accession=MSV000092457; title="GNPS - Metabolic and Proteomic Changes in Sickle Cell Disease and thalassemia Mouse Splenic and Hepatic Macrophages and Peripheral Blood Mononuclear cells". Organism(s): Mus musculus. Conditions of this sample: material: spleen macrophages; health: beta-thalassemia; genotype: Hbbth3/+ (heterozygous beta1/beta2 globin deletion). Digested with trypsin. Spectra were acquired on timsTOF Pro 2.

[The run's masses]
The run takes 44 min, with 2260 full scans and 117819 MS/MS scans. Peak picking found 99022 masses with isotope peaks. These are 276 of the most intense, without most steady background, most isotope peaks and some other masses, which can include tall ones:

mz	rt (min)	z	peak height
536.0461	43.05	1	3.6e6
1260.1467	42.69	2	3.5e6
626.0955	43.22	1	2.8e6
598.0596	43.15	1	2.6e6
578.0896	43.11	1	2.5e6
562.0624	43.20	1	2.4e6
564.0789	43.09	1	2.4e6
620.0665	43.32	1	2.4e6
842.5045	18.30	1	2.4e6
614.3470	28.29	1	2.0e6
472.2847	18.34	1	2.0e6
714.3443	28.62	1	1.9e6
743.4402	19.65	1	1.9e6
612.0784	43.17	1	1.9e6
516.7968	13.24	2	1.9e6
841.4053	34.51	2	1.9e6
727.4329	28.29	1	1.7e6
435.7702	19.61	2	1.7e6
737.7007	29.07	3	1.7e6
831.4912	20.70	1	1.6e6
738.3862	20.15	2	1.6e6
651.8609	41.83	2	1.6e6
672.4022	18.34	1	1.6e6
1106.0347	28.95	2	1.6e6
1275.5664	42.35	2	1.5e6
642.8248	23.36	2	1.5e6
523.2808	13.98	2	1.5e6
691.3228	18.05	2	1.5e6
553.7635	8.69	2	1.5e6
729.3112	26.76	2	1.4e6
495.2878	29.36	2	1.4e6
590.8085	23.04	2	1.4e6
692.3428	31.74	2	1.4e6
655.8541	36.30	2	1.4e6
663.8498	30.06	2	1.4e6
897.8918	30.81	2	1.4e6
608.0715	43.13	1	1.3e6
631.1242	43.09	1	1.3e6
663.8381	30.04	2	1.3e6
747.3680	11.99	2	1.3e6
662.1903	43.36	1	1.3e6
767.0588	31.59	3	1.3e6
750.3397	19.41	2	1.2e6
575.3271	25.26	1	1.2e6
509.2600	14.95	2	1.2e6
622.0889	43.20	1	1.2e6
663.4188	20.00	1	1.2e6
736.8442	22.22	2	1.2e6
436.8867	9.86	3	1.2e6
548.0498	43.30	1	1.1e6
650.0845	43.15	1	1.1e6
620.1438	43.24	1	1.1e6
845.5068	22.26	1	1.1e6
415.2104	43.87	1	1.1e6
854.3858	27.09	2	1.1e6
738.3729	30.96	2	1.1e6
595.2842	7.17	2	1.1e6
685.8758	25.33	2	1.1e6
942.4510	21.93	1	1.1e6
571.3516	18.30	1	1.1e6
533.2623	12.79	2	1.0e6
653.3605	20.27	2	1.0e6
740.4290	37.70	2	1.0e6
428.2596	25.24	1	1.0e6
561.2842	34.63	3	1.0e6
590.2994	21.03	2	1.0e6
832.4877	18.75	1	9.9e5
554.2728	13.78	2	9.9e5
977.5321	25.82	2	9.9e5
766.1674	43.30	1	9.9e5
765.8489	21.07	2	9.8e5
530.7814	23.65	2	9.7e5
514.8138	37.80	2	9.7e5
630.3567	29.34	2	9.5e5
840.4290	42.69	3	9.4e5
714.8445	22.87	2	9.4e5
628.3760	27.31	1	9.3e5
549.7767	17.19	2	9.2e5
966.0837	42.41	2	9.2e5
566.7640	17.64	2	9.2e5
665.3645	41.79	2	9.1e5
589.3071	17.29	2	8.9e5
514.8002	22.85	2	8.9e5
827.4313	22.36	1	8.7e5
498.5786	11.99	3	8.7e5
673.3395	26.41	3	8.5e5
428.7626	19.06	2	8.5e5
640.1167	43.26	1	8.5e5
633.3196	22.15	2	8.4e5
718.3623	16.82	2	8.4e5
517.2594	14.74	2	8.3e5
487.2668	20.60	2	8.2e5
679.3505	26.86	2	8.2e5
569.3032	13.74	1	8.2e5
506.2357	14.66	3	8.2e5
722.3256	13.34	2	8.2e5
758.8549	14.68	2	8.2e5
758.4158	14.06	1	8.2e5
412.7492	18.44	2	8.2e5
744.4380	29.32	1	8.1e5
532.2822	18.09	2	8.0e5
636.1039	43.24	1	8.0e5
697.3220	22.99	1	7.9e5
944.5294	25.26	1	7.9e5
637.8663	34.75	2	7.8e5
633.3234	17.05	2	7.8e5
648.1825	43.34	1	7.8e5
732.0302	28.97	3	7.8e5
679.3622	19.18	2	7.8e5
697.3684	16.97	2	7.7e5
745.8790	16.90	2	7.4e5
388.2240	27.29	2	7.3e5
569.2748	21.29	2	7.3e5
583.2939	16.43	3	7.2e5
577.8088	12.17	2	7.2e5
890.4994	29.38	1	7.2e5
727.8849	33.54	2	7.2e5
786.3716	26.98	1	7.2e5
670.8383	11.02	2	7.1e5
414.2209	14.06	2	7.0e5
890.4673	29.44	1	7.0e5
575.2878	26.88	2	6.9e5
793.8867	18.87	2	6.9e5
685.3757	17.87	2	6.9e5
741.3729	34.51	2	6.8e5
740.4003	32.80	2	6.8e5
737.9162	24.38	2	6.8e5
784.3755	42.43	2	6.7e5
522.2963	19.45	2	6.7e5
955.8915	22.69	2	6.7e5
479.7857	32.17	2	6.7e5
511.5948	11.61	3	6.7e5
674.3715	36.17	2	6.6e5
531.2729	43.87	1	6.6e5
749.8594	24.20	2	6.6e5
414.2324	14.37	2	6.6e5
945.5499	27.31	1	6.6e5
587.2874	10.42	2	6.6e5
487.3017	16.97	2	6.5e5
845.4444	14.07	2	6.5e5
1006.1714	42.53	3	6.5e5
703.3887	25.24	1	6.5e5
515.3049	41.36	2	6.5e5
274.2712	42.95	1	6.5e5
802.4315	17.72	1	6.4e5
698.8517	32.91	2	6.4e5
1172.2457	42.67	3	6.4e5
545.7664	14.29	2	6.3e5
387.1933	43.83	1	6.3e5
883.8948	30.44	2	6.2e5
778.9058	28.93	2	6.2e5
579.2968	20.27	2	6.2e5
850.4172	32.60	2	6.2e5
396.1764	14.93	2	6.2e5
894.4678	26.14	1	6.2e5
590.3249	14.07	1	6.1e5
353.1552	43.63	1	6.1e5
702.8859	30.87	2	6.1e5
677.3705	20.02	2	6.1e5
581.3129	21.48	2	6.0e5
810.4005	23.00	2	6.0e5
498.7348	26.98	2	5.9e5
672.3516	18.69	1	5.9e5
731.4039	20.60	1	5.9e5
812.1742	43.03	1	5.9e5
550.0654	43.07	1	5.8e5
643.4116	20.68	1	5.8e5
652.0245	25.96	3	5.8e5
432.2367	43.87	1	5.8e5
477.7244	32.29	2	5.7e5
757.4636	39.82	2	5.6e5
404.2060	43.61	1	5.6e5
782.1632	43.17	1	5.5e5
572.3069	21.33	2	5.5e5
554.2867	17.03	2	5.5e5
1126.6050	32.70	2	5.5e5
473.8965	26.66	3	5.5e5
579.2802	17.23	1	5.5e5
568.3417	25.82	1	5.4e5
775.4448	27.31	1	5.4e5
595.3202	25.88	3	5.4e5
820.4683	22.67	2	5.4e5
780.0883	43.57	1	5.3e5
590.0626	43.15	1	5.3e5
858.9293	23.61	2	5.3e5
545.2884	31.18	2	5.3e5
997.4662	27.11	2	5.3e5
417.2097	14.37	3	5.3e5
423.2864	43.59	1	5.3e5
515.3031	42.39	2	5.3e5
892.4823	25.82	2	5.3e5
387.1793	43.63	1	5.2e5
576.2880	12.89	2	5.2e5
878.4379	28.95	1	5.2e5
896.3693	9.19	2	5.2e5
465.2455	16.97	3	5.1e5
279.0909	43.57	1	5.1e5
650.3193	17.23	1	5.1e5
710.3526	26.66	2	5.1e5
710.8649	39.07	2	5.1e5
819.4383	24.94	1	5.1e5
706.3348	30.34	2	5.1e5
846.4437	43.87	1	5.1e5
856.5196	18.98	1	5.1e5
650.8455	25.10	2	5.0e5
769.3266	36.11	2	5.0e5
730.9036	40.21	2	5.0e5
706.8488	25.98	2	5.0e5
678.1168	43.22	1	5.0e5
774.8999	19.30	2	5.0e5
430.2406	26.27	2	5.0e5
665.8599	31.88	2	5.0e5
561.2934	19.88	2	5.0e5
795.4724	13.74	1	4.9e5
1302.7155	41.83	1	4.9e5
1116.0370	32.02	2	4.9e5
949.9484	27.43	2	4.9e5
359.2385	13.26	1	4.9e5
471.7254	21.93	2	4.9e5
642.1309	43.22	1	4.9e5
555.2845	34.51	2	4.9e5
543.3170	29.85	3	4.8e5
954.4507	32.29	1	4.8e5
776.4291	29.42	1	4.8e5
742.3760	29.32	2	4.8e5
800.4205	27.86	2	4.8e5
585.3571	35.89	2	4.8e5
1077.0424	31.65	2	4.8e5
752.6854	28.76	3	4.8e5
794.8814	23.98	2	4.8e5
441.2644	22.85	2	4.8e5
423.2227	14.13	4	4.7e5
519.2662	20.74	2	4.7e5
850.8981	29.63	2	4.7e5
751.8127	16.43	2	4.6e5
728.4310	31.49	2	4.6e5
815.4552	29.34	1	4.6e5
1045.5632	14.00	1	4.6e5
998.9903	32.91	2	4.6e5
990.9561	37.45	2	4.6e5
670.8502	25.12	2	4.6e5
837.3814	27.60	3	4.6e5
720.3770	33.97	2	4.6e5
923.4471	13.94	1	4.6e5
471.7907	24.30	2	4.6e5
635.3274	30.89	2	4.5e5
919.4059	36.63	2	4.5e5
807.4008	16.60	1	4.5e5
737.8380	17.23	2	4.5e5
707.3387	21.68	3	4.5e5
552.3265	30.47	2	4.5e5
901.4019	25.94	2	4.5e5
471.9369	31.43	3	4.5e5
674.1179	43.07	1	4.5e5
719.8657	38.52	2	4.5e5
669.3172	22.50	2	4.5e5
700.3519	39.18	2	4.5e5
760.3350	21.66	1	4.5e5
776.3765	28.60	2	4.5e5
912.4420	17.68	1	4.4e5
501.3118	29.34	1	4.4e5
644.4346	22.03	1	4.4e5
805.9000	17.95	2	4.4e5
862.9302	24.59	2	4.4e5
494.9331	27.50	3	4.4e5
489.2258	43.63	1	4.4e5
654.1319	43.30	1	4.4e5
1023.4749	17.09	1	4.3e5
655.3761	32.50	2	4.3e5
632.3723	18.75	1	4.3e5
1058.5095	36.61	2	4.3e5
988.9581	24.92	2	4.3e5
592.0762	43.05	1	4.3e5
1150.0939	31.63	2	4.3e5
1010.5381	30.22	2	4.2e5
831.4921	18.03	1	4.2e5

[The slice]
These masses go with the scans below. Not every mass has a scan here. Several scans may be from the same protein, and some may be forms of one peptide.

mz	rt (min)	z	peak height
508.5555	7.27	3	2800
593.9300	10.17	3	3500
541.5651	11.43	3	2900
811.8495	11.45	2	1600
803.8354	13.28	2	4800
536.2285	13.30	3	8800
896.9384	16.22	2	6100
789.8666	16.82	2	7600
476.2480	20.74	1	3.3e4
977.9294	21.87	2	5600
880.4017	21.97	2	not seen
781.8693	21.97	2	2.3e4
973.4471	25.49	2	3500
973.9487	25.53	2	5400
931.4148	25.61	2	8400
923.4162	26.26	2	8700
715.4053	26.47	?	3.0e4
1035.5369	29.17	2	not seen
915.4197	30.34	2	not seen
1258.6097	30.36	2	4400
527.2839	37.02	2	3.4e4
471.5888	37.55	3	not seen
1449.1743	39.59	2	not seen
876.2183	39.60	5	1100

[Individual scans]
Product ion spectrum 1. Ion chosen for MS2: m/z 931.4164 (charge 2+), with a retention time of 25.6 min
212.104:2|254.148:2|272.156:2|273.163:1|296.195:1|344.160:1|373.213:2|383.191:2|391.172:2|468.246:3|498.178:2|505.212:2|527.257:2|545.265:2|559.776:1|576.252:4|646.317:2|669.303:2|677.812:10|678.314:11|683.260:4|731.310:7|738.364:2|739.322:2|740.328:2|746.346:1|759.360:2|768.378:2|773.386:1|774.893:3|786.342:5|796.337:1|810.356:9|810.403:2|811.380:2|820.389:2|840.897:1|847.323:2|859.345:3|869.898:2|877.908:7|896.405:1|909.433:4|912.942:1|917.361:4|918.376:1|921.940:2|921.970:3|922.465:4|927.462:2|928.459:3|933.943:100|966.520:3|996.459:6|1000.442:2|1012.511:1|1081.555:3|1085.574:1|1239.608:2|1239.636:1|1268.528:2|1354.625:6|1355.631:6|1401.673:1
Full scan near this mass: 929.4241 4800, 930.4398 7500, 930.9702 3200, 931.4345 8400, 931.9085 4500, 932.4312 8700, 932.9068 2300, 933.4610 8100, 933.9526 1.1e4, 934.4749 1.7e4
Top candidate: AISEPNFSVAYANM[Dioxidation]C[Carbamidomethyl]R
Conf.: 40%
Not ruled out: none found
Source protein: Eukaryotic translation initiation factor 4 gamma 1 (Eif4g1, Q6NZJ6), if the peptide is right
Peak annotations: 254.148 is b3-H2O; 272.156 is b3; 383.191 is b4-H2O; 498.178 is y3; 683.260 is y5; 731.310 is y12^2+; 759.360 is b7; 917.361 is y7; 927.462 is b9-H2O; 928.459 is b9-NH3

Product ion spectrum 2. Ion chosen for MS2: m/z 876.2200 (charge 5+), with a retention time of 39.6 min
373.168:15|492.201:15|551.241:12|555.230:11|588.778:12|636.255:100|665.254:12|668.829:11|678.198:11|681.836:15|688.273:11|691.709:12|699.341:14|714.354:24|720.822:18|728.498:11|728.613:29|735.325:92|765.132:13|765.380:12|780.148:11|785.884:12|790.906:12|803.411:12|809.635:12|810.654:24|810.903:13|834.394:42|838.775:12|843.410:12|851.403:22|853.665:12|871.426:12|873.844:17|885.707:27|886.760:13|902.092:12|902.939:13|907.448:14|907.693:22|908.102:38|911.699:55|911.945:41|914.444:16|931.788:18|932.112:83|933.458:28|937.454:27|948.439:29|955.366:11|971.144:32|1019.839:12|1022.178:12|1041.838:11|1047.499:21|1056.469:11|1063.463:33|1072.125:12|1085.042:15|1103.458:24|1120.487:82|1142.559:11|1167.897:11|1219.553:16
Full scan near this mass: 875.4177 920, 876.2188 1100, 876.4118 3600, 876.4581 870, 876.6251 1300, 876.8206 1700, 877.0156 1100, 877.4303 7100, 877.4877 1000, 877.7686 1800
Top candidate: LWDFRDPSIHSVNVFQGHTDTVTSAVFTVGDNVVSGSDDR
Conf.: 90%
Not ruled out: none found
Source protein: WD repeat-containing protein 37 (Wdr37, Q8CBE3)
Peak annotations: 373.168 is int TVGD; 492.201 is y4; 636.255 is y6; 668.829 is b11-H2O^2+; 735.325 is y7; 834.394 is y8; 851.403 is b22^3+; 907.448 is b15^2+; 937.454 is y27^3+; 948.439 is y9; 1019.839 is b27^3+; 1063.463 is y10; 1103.458 is y11-NH3; 1120.487 is y11; 1219.553 is y12

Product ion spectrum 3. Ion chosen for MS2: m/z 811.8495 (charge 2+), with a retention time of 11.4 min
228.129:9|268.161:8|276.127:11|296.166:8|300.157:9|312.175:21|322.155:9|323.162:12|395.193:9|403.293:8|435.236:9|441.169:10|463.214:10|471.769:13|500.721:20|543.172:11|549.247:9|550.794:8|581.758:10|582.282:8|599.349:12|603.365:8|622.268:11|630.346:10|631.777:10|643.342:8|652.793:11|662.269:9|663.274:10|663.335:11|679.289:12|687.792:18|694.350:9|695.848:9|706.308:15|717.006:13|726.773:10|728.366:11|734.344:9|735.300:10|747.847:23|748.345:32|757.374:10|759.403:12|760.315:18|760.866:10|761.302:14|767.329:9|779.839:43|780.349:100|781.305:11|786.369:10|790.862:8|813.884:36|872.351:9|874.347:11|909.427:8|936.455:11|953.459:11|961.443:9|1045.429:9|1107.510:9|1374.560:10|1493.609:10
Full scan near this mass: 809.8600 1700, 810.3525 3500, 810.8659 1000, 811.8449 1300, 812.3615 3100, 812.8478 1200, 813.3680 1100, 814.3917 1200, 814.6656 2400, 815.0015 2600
Top candidate: ALDYC[Carbamidomethyl]HSM[Oxidation]GIM[Oxidation]HR
Conf.: 90%
Not ruled out: none found
Source protein: Casein kinase II subunit alpha (Csnk2a1, Q60737)
Peak annotations: 300.157 is b3; 312.175 is y2; 463.214 is b4; 500.721 is y8^2+; 662.269 is y10^2+; 760.315 is b6; 767.329 is y12-H2O^2+; 779.839 is p-CH4SO^2+; 1374.560 is y11-CH4SO

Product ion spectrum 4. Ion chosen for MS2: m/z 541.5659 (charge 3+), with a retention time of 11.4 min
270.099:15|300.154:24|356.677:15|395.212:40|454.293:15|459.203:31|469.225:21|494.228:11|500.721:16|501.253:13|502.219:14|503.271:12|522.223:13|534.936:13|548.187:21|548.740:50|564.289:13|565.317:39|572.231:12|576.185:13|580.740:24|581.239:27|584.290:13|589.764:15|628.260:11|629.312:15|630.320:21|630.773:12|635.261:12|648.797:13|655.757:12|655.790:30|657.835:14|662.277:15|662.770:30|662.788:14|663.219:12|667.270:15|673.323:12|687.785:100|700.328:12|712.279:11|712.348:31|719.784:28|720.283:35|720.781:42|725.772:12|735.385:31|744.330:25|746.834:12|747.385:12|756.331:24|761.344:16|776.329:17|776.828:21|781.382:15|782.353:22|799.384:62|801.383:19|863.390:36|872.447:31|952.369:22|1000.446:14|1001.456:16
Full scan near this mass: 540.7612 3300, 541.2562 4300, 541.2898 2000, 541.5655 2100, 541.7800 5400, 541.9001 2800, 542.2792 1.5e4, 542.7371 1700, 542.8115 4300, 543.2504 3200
Same neutral mass as scan 3, in a different charge state and at about the same time. Shared peaks include that scan's b3, y8^2+ and y10^2+.
Top candidate: ALDYC[Carbamidomethyl]HSM[Oxidation]GIM[Oxidation]HR
Conf.: 90%
Not ruled out: none found
Source protein: Casein kinase II subunit alpha (Csnk2a1, Q60737)
Peak annotations: 300.154 is b3; 395.212 is y3-CH4SO; 500.721 is y8^2+; 548.740 is y9-CH4SO^2+; 565.317 is y5-CH4SO; 572.231 is y9-NH3^2+; 580.740 is y9^2+; 581.239 is y9^2+ iso1; 629.312 is y5; 662.277 is y10^2+; 687.785 is y11-CH4SO^2+; 719.784 is y11^2+; 720.283 is y11^2+ iso1; 720.781 is y11^2+ iso2; 744.330 is y12-CH4SO^2+; 776.329 is y12^2+; 776.828 is y12^2+ iso1; 799.384 is y7-CH4SO; 863.390 is y7; 1000.446 is y8; 1001.456 is y8 iso1

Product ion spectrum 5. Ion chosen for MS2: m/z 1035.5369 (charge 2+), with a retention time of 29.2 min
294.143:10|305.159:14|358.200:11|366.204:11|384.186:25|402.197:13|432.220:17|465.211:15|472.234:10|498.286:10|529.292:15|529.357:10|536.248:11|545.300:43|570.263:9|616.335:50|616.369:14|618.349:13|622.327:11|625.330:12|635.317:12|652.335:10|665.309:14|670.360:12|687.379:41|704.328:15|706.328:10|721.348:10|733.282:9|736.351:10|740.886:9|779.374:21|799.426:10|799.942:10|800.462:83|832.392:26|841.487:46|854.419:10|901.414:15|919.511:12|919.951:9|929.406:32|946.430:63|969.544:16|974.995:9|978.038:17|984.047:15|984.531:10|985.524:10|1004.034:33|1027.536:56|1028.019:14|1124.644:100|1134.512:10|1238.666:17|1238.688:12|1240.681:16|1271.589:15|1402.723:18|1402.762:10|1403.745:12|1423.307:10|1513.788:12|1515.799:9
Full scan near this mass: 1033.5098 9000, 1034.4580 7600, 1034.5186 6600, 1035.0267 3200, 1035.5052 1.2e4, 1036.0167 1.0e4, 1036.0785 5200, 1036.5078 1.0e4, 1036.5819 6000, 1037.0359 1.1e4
Top candidate: LTDQVM[Oxidation]QNPQVLAALQER
Conf.: 99%
Not ruled out: none found
Source protein: Nucleosome assembly protein 1-like 4 (Nap1l4, Q78ZA7)
Peak annotations: 432.220 is y3; 545.300 is y4; 616.335 is y5; 670.360 is y6-NH3; 687.379 is y6; 704.328 is b6; 800.462 is y7; 832.392 is b7; 919.951 is y16-NH3^2+; 929.406 is b8-NH3; 946.430 is b8; 1124.644 is y10; 1238.688 is y11; 1513.788 is y13

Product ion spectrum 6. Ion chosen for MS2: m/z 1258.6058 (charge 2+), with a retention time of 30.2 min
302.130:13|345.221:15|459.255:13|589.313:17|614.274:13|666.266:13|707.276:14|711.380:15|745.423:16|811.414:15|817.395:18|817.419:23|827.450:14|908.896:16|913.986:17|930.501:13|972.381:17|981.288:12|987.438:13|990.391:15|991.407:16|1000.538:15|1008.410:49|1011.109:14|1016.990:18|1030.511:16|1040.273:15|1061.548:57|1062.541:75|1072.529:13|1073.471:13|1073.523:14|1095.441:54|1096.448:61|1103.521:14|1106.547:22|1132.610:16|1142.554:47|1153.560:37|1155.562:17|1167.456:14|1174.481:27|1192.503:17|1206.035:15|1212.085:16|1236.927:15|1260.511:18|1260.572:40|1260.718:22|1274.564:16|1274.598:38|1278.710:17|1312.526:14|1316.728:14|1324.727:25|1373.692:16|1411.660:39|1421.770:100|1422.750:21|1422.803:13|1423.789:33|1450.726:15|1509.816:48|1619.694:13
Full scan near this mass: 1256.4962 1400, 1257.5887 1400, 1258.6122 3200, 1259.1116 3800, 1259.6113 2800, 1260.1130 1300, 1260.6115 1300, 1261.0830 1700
Top candidate: SFC[Carbamidomethyl]PGGTDSVSPPPSIITQENLGR
Conf.: 90%
Not ruled out: none found
Source protein: (E3-independent) E2 ubiquitin-conjugating enzyme UBE2O (Ube2o, Q6ZPJ3)
Peak annotations: 345.221 is y3; 707.276 is b7; 711.380 is y13^2+; 817.419 is y7; 930.501 is y8; 990.391 is b10-H2O; 1008.410 is b10; 1061.548 is y21^2+; 1095.441 is b11; 1096.448 is b11 iso1; 1174.481 is b12-H2O; 1192.503 is b12; 1324.727 is y12; 1421.770 is y13

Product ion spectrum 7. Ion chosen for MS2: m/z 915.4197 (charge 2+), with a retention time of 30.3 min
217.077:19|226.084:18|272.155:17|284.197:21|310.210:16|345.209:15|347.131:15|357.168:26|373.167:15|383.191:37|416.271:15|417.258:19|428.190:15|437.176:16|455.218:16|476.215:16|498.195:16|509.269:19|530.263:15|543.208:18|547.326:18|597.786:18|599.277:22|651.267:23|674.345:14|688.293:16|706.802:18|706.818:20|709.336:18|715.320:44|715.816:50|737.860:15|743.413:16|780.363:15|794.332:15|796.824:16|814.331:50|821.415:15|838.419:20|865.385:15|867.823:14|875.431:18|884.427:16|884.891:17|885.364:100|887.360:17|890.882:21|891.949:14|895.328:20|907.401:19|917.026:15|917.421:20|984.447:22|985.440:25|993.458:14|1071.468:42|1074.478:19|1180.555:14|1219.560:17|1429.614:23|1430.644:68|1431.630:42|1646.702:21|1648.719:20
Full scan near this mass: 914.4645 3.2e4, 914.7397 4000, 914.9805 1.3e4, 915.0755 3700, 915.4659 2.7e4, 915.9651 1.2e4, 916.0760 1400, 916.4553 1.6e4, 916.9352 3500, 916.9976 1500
Top candidate: AISEPNFSVAYANMC[Carbamidomethyl]R
Conf.: 90%
Not ruled out: none found
Source protein: Eukaryotic translation initiation factor 4 gamma 1 (Eif4g1, Q6NZJ6)
Peak annotations: 383.191 is b4-H2O; 651.267 is y5; 706.802 is y12-NH3^2+; 715.320 is y12^2+; 715.816 is y12^2+ iso1; 814.331 is y6; 885.364 is y7; 1071.468 is y9

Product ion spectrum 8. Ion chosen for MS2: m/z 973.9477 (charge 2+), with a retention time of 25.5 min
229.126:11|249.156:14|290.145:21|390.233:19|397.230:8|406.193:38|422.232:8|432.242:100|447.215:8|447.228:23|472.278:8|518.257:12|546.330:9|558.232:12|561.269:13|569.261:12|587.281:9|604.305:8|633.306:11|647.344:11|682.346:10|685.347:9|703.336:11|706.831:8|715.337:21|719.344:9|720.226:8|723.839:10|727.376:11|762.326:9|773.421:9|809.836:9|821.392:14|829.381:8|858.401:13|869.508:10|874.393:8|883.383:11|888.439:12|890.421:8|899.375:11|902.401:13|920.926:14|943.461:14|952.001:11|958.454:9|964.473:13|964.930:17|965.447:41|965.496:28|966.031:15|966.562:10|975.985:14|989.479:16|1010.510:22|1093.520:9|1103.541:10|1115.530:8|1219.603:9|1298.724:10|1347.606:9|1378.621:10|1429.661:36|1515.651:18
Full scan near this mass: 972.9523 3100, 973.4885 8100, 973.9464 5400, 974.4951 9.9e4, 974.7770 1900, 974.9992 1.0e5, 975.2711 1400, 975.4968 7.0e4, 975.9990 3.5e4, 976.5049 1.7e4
Top candidate: YLEYLNM[Oxidation]DDNNIPSTK isolated at M+1
Conf.: 60%
Not ruled out: YLEYLN[Deamidated]M[Oxidation]DDNNIPSTK [20%]
A deamidated peptide is hard to tell from a heavier isotope of the unmodified one.
Source protein: Toll-like receptor 3 (Tlr3, Q99MB1), if the peptide is right
Peak annotations (top candidate): 249.156 is a2; 406.193 is b3; 432.242 is y4; 569.261 is b4; 682.346 is b5; 762.326 is y13-NH3^2+; 773.421 is y7; 888.439 is y8; 964.930 is p-NH3^2+

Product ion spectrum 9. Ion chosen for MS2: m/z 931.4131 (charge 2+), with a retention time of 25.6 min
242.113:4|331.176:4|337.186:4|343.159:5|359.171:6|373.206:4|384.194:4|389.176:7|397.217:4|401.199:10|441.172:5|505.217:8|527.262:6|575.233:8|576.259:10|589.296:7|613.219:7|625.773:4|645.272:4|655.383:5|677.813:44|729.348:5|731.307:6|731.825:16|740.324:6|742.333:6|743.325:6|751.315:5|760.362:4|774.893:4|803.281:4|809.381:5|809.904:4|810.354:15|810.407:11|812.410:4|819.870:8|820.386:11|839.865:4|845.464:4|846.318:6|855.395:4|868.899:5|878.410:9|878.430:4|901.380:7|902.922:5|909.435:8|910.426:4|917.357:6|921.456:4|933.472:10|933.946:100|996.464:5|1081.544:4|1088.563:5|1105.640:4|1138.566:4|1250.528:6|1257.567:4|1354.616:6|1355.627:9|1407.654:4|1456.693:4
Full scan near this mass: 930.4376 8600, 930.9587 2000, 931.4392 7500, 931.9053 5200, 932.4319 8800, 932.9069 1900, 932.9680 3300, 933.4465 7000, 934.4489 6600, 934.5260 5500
Top candidate: AISEPNFSVAYANM[Dioxidation]C[Carbamidomethyl]R
Conf.: 30%
Not ruled out: none found
Source protein: Eukaryotic translation initiation factor 4 gamma 1 (Eif4g1, Q6NZJ6), if the peptide is right
Peak annotations: 373.206 is a4; 401.199 is b4; 625.773 is y10^2+; 731.307 is y12^2+; 742.333 is b7-NH3; 846.318 is y6; 917.357 is y7; 1250.528 is y10

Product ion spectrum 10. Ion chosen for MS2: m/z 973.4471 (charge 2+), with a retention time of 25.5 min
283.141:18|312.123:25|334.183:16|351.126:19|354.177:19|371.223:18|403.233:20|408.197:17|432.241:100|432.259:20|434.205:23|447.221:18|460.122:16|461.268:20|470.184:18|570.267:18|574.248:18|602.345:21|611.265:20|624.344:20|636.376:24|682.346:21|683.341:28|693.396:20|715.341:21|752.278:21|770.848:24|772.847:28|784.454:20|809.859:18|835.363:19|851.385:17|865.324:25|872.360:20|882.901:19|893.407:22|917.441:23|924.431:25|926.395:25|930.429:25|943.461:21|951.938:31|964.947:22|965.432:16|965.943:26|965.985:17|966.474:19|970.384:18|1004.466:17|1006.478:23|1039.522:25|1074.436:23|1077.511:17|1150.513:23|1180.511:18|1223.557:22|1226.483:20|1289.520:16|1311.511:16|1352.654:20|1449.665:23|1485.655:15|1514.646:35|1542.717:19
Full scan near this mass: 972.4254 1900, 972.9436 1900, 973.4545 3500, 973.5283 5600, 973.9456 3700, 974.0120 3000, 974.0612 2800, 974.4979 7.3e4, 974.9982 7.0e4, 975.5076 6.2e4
Top candidate: YLEYLNM[Oxidation]DDNNIPSTK
Conf.: 90%
Not ruled out: none found
Source protein: Toll-like receptor 3 (Tlr3, Q99MB1)
Peak annotations: 432.241 is y4; 682.346 is b5; 770.848 is y13^2+; 835.363 is y14^2+; 882.901 is y15-H2O^2+; 926.395 is b7-NH3; 964.947 is p-NH3^2+; 1150.513 is y10; 1514.646 is b12

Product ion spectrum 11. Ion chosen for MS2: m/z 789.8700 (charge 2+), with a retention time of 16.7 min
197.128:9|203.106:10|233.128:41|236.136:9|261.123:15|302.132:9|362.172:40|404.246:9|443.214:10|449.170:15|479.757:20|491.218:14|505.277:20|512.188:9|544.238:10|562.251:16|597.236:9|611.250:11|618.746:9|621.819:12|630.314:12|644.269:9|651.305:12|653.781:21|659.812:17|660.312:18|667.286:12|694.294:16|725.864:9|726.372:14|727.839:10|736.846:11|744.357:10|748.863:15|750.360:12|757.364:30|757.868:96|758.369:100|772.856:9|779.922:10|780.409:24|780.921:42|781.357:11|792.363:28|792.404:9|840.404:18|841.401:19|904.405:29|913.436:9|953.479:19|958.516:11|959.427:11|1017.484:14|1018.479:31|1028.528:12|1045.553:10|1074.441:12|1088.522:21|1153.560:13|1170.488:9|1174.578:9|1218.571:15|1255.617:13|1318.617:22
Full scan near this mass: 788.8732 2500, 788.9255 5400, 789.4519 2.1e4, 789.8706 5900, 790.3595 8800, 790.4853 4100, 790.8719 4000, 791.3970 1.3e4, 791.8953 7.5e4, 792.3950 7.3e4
Top candidate: M[Oxidation]LTEAIM[Oxidation]HDC[Carbamidomethyl]VVK
Conf.: 99%
Not ruled out: none found
Source protein: Eukaryotic translation initiation factor 4 gamma 1 (Eif4g1, Q6NZJ6) (or a close relative)
Peak annotations: 197.128 is b2-CH4SO; 233.128 is a2; 261.123 is b2; 302.132 is int TEA; 362.172 is b3; 491.218 is b4; 505.277 is y4; 512.188 is int HDC[Carbamidomethyl]V; 544.238 is b5-H2O; 562.251 is b5; 651.305 is y11-NH3^2+; 659.812 is y11^2+; 660.312 is y11^2+ iso1; 667.286 is b11^2+; 757.364 is y6; 757.868 is p-CH4SO^2+; 758.369 is b7-CH4SO; 781.357 is p-NH3^2+; 840.404 is y7-CH4SO; 841.401 is y7-CH4SO iso1; 904.405 is y7; 959.427 is b8; 1017.484 is y8; 1074.441 is b9; 1088.522 is y9; 1153.560 is y10-CH4SO; 1170.488 is b10-CH4SO; 1318.617 is y11

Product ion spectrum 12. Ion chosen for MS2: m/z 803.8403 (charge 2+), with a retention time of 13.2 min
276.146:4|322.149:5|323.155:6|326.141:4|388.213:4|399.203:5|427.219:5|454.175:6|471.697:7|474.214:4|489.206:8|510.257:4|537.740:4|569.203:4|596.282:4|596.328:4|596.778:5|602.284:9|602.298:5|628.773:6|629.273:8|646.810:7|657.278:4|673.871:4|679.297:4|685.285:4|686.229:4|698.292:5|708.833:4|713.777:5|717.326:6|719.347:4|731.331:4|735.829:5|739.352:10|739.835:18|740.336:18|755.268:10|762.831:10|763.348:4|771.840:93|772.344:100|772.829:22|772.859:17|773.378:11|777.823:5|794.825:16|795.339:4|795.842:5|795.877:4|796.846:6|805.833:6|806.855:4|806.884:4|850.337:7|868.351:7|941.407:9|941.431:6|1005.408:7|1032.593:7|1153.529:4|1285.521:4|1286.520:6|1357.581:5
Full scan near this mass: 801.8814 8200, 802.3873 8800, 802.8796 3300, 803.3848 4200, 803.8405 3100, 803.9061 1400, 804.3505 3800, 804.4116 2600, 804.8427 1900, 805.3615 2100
Top candidate: YSTHLHLADDC[Carbamidomethyl]M[Oxidation]K
Conf.: 90%
Not ruled out: none found
Source protein: Syntaxin-binding protein 2 (Stxbp2, Q64324)
Peak annotations: 454.175 is y3; 489.206 is b4; 569.203 is y4; 602.298 is b5; 657.278 is b11^2+; 739.352 is b6; 755.268 is y6; 795.339 is p-NH3^2+; 795.842 is p-NH3^2+ iso1; 850.337 is y7-H2O; 868.351 is y7; 941.407 is y8-CH4SO; 1005.408 is y8; 1153.529 is b10

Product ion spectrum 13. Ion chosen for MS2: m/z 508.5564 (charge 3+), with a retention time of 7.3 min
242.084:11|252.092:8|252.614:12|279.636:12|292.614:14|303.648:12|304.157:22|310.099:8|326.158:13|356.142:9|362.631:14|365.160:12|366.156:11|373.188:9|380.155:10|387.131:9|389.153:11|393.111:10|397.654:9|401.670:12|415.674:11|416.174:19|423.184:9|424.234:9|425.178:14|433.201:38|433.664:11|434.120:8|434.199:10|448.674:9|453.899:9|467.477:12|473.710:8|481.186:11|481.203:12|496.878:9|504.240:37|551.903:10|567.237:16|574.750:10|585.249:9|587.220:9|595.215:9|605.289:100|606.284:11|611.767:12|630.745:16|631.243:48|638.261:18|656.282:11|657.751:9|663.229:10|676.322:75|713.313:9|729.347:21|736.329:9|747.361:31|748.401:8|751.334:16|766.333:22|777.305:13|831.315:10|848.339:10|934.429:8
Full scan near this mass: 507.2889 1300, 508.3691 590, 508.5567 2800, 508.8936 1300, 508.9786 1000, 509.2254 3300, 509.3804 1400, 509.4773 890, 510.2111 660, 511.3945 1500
Top candidate: QKEM[Oxidation]DEAATAEER
Conf.: 99%
Not ruled out: none found
Source protein: Eukaryotic translation initiation factor 4 gamma 1 (Eif4g1, Q6NZJ6)
Peak annotations: 304.157 is y2; 380.155 is b6-H2O^2+; 389.153 is b6^2+; 415.674 is b7-H2O^2+; 416.174 is y3-NH3; 433.201 is y3; 504.240 is y4; 605.289 is y5; 631.243 is b5-NH3; 676.322 is y6; 729.347 is y7-H2O; 747.361 is y7; 777.305 is b6; 831.315 is b7-NH3; 848.339 is b7

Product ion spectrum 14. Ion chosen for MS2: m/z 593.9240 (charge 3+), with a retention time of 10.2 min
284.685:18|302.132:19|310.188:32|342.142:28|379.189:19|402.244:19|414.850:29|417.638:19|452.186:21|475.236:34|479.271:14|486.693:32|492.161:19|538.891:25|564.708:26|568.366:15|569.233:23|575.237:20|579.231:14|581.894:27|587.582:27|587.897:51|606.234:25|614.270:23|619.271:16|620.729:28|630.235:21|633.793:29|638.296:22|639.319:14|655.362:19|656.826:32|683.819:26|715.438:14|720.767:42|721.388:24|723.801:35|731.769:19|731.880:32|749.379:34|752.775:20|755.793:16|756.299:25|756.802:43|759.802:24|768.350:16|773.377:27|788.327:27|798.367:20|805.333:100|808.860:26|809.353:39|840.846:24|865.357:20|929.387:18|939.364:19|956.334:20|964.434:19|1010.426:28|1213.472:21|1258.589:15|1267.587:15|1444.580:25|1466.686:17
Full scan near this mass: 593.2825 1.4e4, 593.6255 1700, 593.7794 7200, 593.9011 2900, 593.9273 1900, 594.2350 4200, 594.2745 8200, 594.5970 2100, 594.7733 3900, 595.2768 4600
Top candidate: VAVNGQHM[Oxidation]C[Carbamidomethyl]EYYHR
Conf.: 90%
Not ruled out: none found
Source protein: Galectin-9 (Lgals9, O08573)
Peak annotations: 475.236 is y3; 606.234 is y8^2+; 638.296 is y4; 755.793 is y11^2+; 756.299 is y11^2+ iso1; 756.802 is y11^2+ iso2; 805.333 is y12^2+; 840.846 is y13^2+

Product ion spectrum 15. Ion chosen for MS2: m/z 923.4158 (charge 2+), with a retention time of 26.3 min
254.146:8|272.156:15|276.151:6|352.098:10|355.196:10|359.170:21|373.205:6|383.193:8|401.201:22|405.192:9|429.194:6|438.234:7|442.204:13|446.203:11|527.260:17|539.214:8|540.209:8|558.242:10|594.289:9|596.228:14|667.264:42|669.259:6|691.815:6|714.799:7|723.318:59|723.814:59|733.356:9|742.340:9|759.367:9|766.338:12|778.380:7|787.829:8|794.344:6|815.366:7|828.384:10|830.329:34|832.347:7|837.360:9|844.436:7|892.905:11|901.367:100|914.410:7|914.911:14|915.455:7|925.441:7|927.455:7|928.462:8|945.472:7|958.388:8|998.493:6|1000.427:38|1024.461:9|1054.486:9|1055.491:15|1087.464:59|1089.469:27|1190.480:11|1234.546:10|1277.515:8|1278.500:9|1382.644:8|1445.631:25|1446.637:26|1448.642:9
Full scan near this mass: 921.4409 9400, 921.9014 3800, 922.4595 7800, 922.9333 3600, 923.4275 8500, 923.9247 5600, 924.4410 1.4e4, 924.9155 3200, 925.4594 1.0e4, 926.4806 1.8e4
Against scan 7, the neutral mass is about 15.99 Da heavier. Moved by the same mass, divided by the ion's charge: that scan's y5 to 667.264, y6 to 830.329, y7 to 901.367, y9 to 1087.464, y12^2+ to 723.318.
Top candidate: AISEPNFSVAYANM[Oxidation]C[Carbamidomethyl]R
Conf.: 99%
Not ruled out: none found
Source protein: Eukaryotic translation initiation factor 4 gamma 1 (Eif4g1, Q6NZJ6)
Peak annotations: 254.146 is b3-H2O; 272.156 is b3; 359.170 is int PNF; 373.205 is a4; 383.193 is b4-H2O; 401.201 is b4; 446.203 is int PNFS; 594.289 is b6-H2O; 596.228 is y4; 667.264 is y5; 714.799 is y12-NH3^2+; 723.318 is y12^2+; 723.814 is y12^2+ iso1; 742.340 is b7-NH3; 759.367 is b7; 828.384 is b8-H2O; 830.329 is y6; 901.367 is y7; 914.410 is p-H2O^2+; 914.911 is p-NH3^2+; 927.455 is b9-H2O; 945.472 is b9; 998.493 is b10-H2O; 1000.427 is y8; 1087.464 is y9; 1234.546 is y10; 1445.631 is y12; 1446.637 is y12 iso1

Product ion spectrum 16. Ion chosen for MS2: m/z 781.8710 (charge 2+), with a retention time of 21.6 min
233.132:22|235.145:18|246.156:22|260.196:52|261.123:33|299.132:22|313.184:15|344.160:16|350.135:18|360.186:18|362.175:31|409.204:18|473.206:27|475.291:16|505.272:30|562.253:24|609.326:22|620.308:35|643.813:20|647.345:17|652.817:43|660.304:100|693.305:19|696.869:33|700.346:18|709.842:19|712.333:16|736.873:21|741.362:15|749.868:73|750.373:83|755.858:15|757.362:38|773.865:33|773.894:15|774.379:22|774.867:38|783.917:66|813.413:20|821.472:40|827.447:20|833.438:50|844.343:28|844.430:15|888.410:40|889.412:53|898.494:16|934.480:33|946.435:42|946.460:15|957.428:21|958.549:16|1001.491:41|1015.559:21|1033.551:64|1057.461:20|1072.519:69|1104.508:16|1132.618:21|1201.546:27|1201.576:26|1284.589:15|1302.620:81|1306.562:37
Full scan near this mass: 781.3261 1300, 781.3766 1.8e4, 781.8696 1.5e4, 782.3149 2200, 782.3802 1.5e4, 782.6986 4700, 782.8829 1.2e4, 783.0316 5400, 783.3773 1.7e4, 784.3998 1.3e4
Against scan 11, this peptide measures about 16.00 Da lighter. The peaks in common include scan 11's b2, b3, b5, y4 and y6. Shifted by that mass: that scan's y7 to 888.410, y8 to 1001.491, y9 to 1072.519, y11 to 1302.620.
Top candidate: M[Oxidation]LTEAIMHDC[Carbamidomethyl]VVK
Conf.: 99%
Not ruled out: none found
Source protein: Eukaryotic translation initiation factor 4 gamma 1 (Eif4g1, Q6NZJ6) (or a close relative)
Peak annotations: 233.132 is a2; 261.123 is b2; 344.160 is b3-H2O; 362.175 is b3; 473.206 is b4-H2O; 505.272 is y4; 562.253 is b5; 620.308 is y5; 757.362 is y6; 888.410 is y7; 1001.491 is y8; 1072.519 is y9; 1201.576 is y10; 1284.589 is y11-H2O; 1302.620 is y11

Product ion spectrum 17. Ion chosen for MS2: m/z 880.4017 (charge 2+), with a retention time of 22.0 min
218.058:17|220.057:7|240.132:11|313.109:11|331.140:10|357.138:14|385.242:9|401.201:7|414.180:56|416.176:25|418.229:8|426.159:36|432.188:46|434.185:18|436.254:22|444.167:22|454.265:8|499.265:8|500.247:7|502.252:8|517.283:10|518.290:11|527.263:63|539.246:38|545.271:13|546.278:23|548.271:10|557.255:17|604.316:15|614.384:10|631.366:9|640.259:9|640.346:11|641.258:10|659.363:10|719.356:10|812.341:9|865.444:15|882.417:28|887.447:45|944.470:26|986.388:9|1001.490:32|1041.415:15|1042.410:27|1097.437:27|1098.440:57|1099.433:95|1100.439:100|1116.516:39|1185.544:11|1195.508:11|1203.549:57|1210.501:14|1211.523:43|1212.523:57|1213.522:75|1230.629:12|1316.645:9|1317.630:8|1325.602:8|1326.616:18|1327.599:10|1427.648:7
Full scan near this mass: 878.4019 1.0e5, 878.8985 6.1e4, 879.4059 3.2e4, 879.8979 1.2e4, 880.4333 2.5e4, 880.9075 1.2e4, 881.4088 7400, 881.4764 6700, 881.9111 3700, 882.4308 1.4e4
Top candidate: [Acetyl]-AENSLSDGGPADSVEAAK
Conf.: 99%
Not ruled out: none found
Source protein: Nucleosome assembly protein 1-like 4 (Nap1l4, Q78ZA7)
Peak annotations: 357.138 is b3; 401.201 is y4-NH3; 416.176 is a4; 418.229 is y4; 426.159 is b4-H2O; 444.167 is b4; 539.246 is b5-H2O; 557.255 is b5; 719.356 is y7; 887.447 is y9; 944.470 is y10; 1001.490 is y11; 1116.516 is y12; 1185.544 is y13-H2O; 1203.549 is y13; 1316.645 is y14

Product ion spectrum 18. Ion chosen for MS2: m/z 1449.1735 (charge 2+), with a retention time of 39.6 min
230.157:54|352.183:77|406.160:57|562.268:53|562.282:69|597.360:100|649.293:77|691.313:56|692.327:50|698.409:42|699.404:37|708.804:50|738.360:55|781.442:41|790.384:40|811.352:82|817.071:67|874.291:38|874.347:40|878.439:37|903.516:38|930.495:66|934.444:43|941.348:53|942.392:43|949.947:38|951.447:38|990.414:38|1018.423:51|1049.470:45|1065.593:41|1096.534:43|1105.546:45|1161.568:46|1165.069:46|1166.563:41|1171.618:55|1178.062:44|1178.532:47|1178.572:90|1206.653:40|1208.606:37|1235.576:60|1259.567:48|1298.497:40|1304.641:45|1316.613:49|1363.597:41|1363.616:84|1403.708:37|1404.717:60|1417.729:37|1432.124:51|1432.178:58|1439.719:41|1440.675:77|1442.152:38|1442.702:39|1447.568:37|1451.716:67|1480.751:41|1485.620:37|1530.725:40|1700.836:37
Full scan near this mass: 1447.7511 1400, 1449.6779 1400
Top candidate: VAVEVVTTMTSADVMWQDGSVEC[Carbamidomethyl]NIR
Conf.: 90%
Not ruled out: none found
Source protein: (E3-independent) E2 ubiquitin-conjugating enzyme UBE2O (Ube2o, Q6ZPJ3)
Peak annotations: 562.282 is y4; 597.360 is b6; 691.313 is y5; 698.409 is b7; 781.442 is b8-H2O; 790.384 is y6; 930.495 is b9; 934.444 is y8; 1049.470 is y9; 1171.618 is b12-H2O; 1304.641 is b13; 1363.597 is y11; 1403.708 is b14; 1404.717 is b14 iso1; 1440.675 is p-NH3^2+

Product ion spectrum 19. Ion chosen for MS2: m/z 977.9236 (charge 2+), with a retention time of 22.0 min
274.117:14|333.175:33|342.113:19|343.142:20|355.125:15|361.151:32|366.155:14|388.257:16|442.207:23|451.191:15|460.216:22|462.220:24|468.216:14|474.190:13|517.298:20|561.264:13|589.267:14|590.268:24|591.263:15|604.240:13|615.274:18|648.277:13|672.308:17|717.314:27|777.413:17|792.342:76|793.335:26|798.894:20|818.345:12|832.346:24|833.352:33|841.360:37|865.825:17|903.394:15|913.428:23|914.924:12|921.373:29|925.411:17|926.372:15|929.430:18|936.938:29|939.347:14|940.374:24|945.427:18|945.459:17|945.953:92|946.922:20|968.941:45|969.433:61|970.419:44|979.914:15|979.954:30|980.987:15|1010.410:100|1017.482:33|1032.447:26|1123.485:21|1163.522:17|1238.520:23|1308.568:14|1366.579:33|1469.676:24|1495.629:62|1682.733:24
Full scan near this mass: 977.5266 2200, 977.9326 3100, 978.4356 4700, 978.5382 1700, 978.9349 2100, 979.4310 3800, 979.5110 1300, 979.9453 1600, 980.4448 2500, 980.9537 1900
Top candidate: LC[Carbamidomethyl]SVEQDLAM[Oxidation]GSDAEGEK
Conf.: 99%
Not ruled out: none found
Source protein: Syntaxin-binding protein 2 (Stxbp2, Q64324)
Peak annotations: 274.117 is b2; 333.175 is y3; 343.142 is b3-H2O; 361.151 is b3; 442.207 is b4-H2O; 460.216 is b4; 462.220 is y4; 561.264 is a5; 589.267 is b5; 648.277 is y6; 717.314 is b6; 792.342 is y8; 832.346 is b7; 841.360 is y16^2+; 921.373 is y17^2+; 945.427 is b8; 1010.410 is y10; 1123.485 is y11; 1163.522 is b10; 1238.520 is y12; 1366.579 is y13; 1495.629 is y14

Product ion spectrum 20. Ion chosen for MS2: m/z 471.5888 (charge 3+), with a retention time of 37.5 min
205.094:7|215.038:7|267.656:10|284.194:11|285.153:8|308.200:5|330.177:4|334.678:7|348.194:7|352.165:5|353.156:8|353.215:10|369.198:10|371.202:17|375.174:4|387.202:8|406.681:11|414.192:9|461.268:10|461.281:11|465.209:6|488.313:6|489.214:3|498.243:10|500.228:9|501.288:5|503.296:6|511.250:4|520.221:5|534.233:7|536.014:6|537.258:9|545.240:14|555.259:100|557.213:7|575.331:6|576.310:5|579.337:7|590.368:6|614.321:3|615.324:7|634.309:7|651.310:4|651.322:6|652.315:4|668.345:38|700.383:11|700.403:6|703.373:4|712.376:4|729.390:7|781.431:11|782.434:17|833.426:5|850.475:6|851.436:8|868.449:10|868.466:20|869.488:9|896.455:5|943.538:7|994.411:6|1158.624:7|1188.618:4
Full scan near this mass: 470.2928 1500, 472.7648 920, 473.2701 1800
Top candidate: GNLLFSLIGEGHR
Conf.: 99%
Not ruled out: none found
Source protein: NHL repeat-containing protein 2 (Nhlrc2, Q8BZW8)
Peak annotations: 284.194 is int LIG; 285.153 is b3; 334.678 is y6^2+; 348.194 is int LFS; 369.198 is y3; 498.243 is y4; 537.258 is y5-H2O; 555.259 is y5; 614.321 is b6-H2O; 615.324 is b6-NH3; 651.322 is y6-NH3; 668.345 is y6; 781.431 is y7; 851.436 is y8-NH3; 868.466 is y8

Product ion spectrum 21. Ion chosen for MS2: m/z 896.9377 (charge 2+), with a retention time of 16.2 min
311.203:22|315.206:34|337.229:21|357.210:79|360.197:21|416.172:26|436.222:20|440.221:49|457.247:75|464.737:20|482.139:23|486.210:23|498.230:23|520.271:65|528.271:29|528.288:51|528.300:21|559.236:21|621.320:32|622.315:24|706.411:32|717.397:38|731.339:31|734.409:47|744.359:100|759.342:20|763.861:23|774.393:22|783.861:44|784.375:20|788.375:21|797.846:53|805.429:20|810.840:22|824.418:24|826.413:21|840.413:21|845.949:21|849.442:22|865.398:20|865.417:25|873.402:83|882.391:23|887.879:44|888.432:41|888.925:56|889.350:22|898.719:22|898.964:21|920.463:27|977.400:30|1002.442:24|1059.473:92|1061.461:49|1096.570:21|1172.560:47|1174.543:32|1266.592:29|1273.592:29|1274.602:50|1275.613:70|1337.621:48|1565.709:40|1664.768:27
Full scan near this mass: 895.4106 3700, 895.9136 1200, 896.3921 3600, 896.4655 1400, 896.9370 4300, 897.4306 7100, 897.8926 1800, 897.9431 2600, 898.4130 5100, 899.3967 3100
Top candidate: KVEYTLGEESEAPGQR
Conf.: 99%
Not ruled out: none found
Source protein: Eukaryotic translation initiation factor 4 gamma 1 (Eif4g1, Q6NZJ6)
Peak annotations: 357.210 is b3; 360.197 is y3; 440.221 is y4-NH3; 457.247 is y4; 520.271 is b4; 528.288 is y5; 621.320 is b5; 706.411 is a6; 734.409 is b6; 744.359 is y7; 774.393 is b7-NH3; 873.402 is y8; 888.432 is p-NH3^2+; 920.463 is b8; 1002.442 is y9; 1059.473 is y10; 1172.560 is y11; 1273.592 is y12; 1565.709 is y14; 1664.768 is y15

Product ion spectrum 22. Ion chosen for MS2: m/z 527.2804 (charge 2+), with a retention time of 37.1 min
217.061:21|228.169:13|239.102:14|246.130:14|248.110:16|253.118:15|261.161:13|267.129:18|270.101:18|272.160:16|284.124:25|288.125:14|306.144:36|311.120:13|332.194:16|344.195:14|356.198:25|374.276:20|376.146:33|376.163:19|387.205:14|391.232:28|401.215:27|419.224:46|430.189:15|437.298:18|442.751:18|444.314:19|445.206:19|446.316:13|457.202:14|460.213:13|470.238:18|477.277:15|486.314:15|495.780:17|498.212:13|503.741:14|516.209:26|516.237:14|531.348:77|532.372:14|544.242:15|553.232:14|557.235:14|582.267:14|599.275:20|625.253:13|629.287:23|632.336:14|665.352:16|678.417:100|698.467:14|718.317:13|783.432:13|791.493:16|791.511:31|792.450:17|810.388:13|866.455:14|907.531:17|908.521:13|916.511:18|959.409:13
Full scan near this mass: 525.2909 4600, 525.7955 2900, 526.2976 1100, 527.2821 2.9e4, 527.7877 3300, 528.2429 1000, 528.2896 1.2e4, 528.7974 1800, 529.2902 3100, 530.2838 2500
Top candidate: M[Oxidation]DLFSALIK
Conf.: 99%
Not ruled out: none found
Source protein: (E3-independent) E2 ubiquitin-conjugating enzyme UBE2O (Ube2o, Q6ZPJ3)
Peak annotations: 444.314 is y4; 531.348 is y5; 678.417 is y6; 791.511 is y7

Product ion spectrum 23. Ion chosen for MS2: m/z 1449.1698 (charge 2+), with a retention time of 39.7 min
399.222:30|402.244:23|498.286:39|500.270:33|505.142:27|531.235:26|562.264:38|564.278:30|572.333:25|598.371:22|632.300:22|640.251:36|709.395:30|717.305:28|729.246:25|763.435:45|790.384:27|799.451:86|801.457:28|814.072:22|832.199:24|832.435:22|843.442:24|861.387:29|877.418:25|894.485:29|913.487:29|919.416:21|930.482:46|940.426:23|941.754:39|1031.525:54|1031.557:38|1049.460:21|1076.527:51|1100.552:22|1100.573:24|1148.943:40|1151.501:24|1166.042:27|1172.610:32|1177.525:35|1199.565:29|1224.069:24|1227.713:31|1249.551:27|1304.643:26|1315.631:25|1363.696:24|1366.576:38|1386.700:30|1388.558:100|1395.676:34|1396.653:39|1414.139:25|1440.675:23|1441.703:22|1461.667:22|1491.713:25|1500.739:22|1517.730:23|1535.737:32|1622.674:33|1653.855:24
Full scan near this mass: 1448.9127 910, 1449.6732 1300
The same precursor as scan 18 and at about the same time. Recurring here: that scan's b9, b13, y6 and y9.
Top candidate: VAVEVVTTMTSADVMWQDGSVEC[Carbamidomethyl]NIR
Conf.: 90%
Not ruled out: none found
Source protein: (E3-independent) E2 ubiquitin-conjugating enzyme UBE2O (Ube2o, Q6ZPJ3)
Peak annotations: 399.222 is b4; 402.244 is y3; 498.286 is b5; 790.384 is y6; 799.451 is b8; 877.418 is y7; 930.482 is b9; 1031.557 is b10; 1049.460 is y9; 1100.573 is b11-H2O; 1177.525 is y10; 1304.643 is b13; 1440.675 is p-NH3^2+

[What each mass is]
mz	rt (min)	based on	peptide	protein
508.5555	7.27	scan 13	QKEM[Oxidation]DEAATAEER	Eif4g1
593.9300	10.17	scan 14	VAVNGQHM[Oxidation]C[Carbamidomethyl]EYYHR	Lgals9
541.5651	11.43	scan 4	ALDYC[Carbamidomethyl]HSM[Oxidation]GIM[Oxidation]HR	Csnk2a1
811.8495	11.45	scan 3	ALDYC[Carbamidomethyl]HSM[Oxidation]GIM[Oxidation]HR	Csnk2a1
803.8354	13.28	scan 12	YSTHLHLADDC[Carbamidomethyl]M[Oxidation]K	Stxbp2
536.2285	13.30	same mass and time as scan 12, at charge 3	YSTHLHLADDC[Carbamidomethyl]M[Oxidation]K	Stxbp2
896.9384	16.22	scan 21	KVEYTLGEESEAPGQR	Eif4g1
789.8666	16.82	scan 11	M[Oxidation]LTEAIM[Oxidation]HDC[Carbamidomethyl]VVK	Eif4g1 (or a close relative)
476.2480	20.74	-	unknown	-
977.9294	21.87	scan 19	LC[Carbamidomethyl]SVEQDLAM[Oxidation]GSDAEGEK	Stxbp2
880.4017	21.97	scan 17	[Acetyl]-AENSLSDGGPADSVEAAK	Nap1l4
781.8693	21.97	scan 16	M[Oxidation]LTEAIMHDC[Carbamidomethyl]VVK	Eif4g1 (or a close relative)
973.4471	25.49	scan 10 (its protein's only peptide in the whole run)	YLEYLNM[Oxidation]DDNNIPSTK	Tlr3 (rests on one peptide)
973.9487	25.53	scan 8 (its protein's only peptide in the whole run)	YLEYLNM[Oxidation]DDNNIPSTK isolated at M+1 (uncertain)	Tlr3, if the peptide is right (rests on one peptide)
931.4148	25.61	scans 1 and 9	AISEPNFSVAYANM[Dioxidation]C[Carbamidomethyl]R (only a guess)	Eif4g1, if the peptide is right
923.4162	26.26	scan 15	AISEPNFSVAYANM[Oxidation]C[Carbamidomethyl]R	Eif4g1
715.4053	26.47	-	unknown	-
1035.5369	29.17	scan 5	LTDQVM[Oxidation]QNPQVLAALQER	Nap1l4
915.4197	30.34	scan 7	AISEPNFSVAYANMC[Carbamidomethyl]R	Eif4g1
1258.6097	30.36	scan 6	SFC[Carbamidomethyl]PGGTDSVSPPPSIITQENLGR	Ube2o
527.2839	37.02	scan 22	M[Oxidation]DLFSALIK	Ube2o
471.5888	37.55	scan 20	GNLLFSLIGEGHR	Nhlrc2
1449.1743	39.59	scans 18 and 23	VAVEVVTTMTSADVMWQDGSVEC[Carbamidomethyl]NIR	Ube2o
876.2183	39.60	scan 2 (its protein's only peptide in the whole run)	LWDFRDPSIHSVNVFQGHTDTVTSAVFTVGDNVVSGSDDR	Wdr37 (rests on one peptide)

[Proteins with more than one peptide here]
- Scans 5 and 17: 2 peptides of Nucleosome assembly protein 1-like 4 (Nap1l4, Q78ZA7). These scans cover residues 2-19 and 27-44 of its 375 residues.
- Scans 6, 18, 22 and 23: 3 peptides of (E3-independent) E2 ubiquitin-conjugating enzyme UBE2O (Ube2o, Q6ZPJ3). These scans cover residues 307-330, 539-564 and 979-987 of its 1288 residues.
- Scans 7, 11, 13, 15, 16 and 21: 4 peptides of Eukaryotic translation initiation factor 4 gamma 1 (Eif4g1, Q6NZJ6). These scans cover residues 809-824, 869-881, 914-926 and 1421-1436 of its 1600 residues. 1 of the peptides could also come from a close relative. Scans 1 and 9 may belong here too.
- Scans 12 and 19: 2 peptides of Syntaxin-binding protein 2 (Stxbp2, Q64324). These scans cover residues 343-355 and 364-381 of its 593 residues.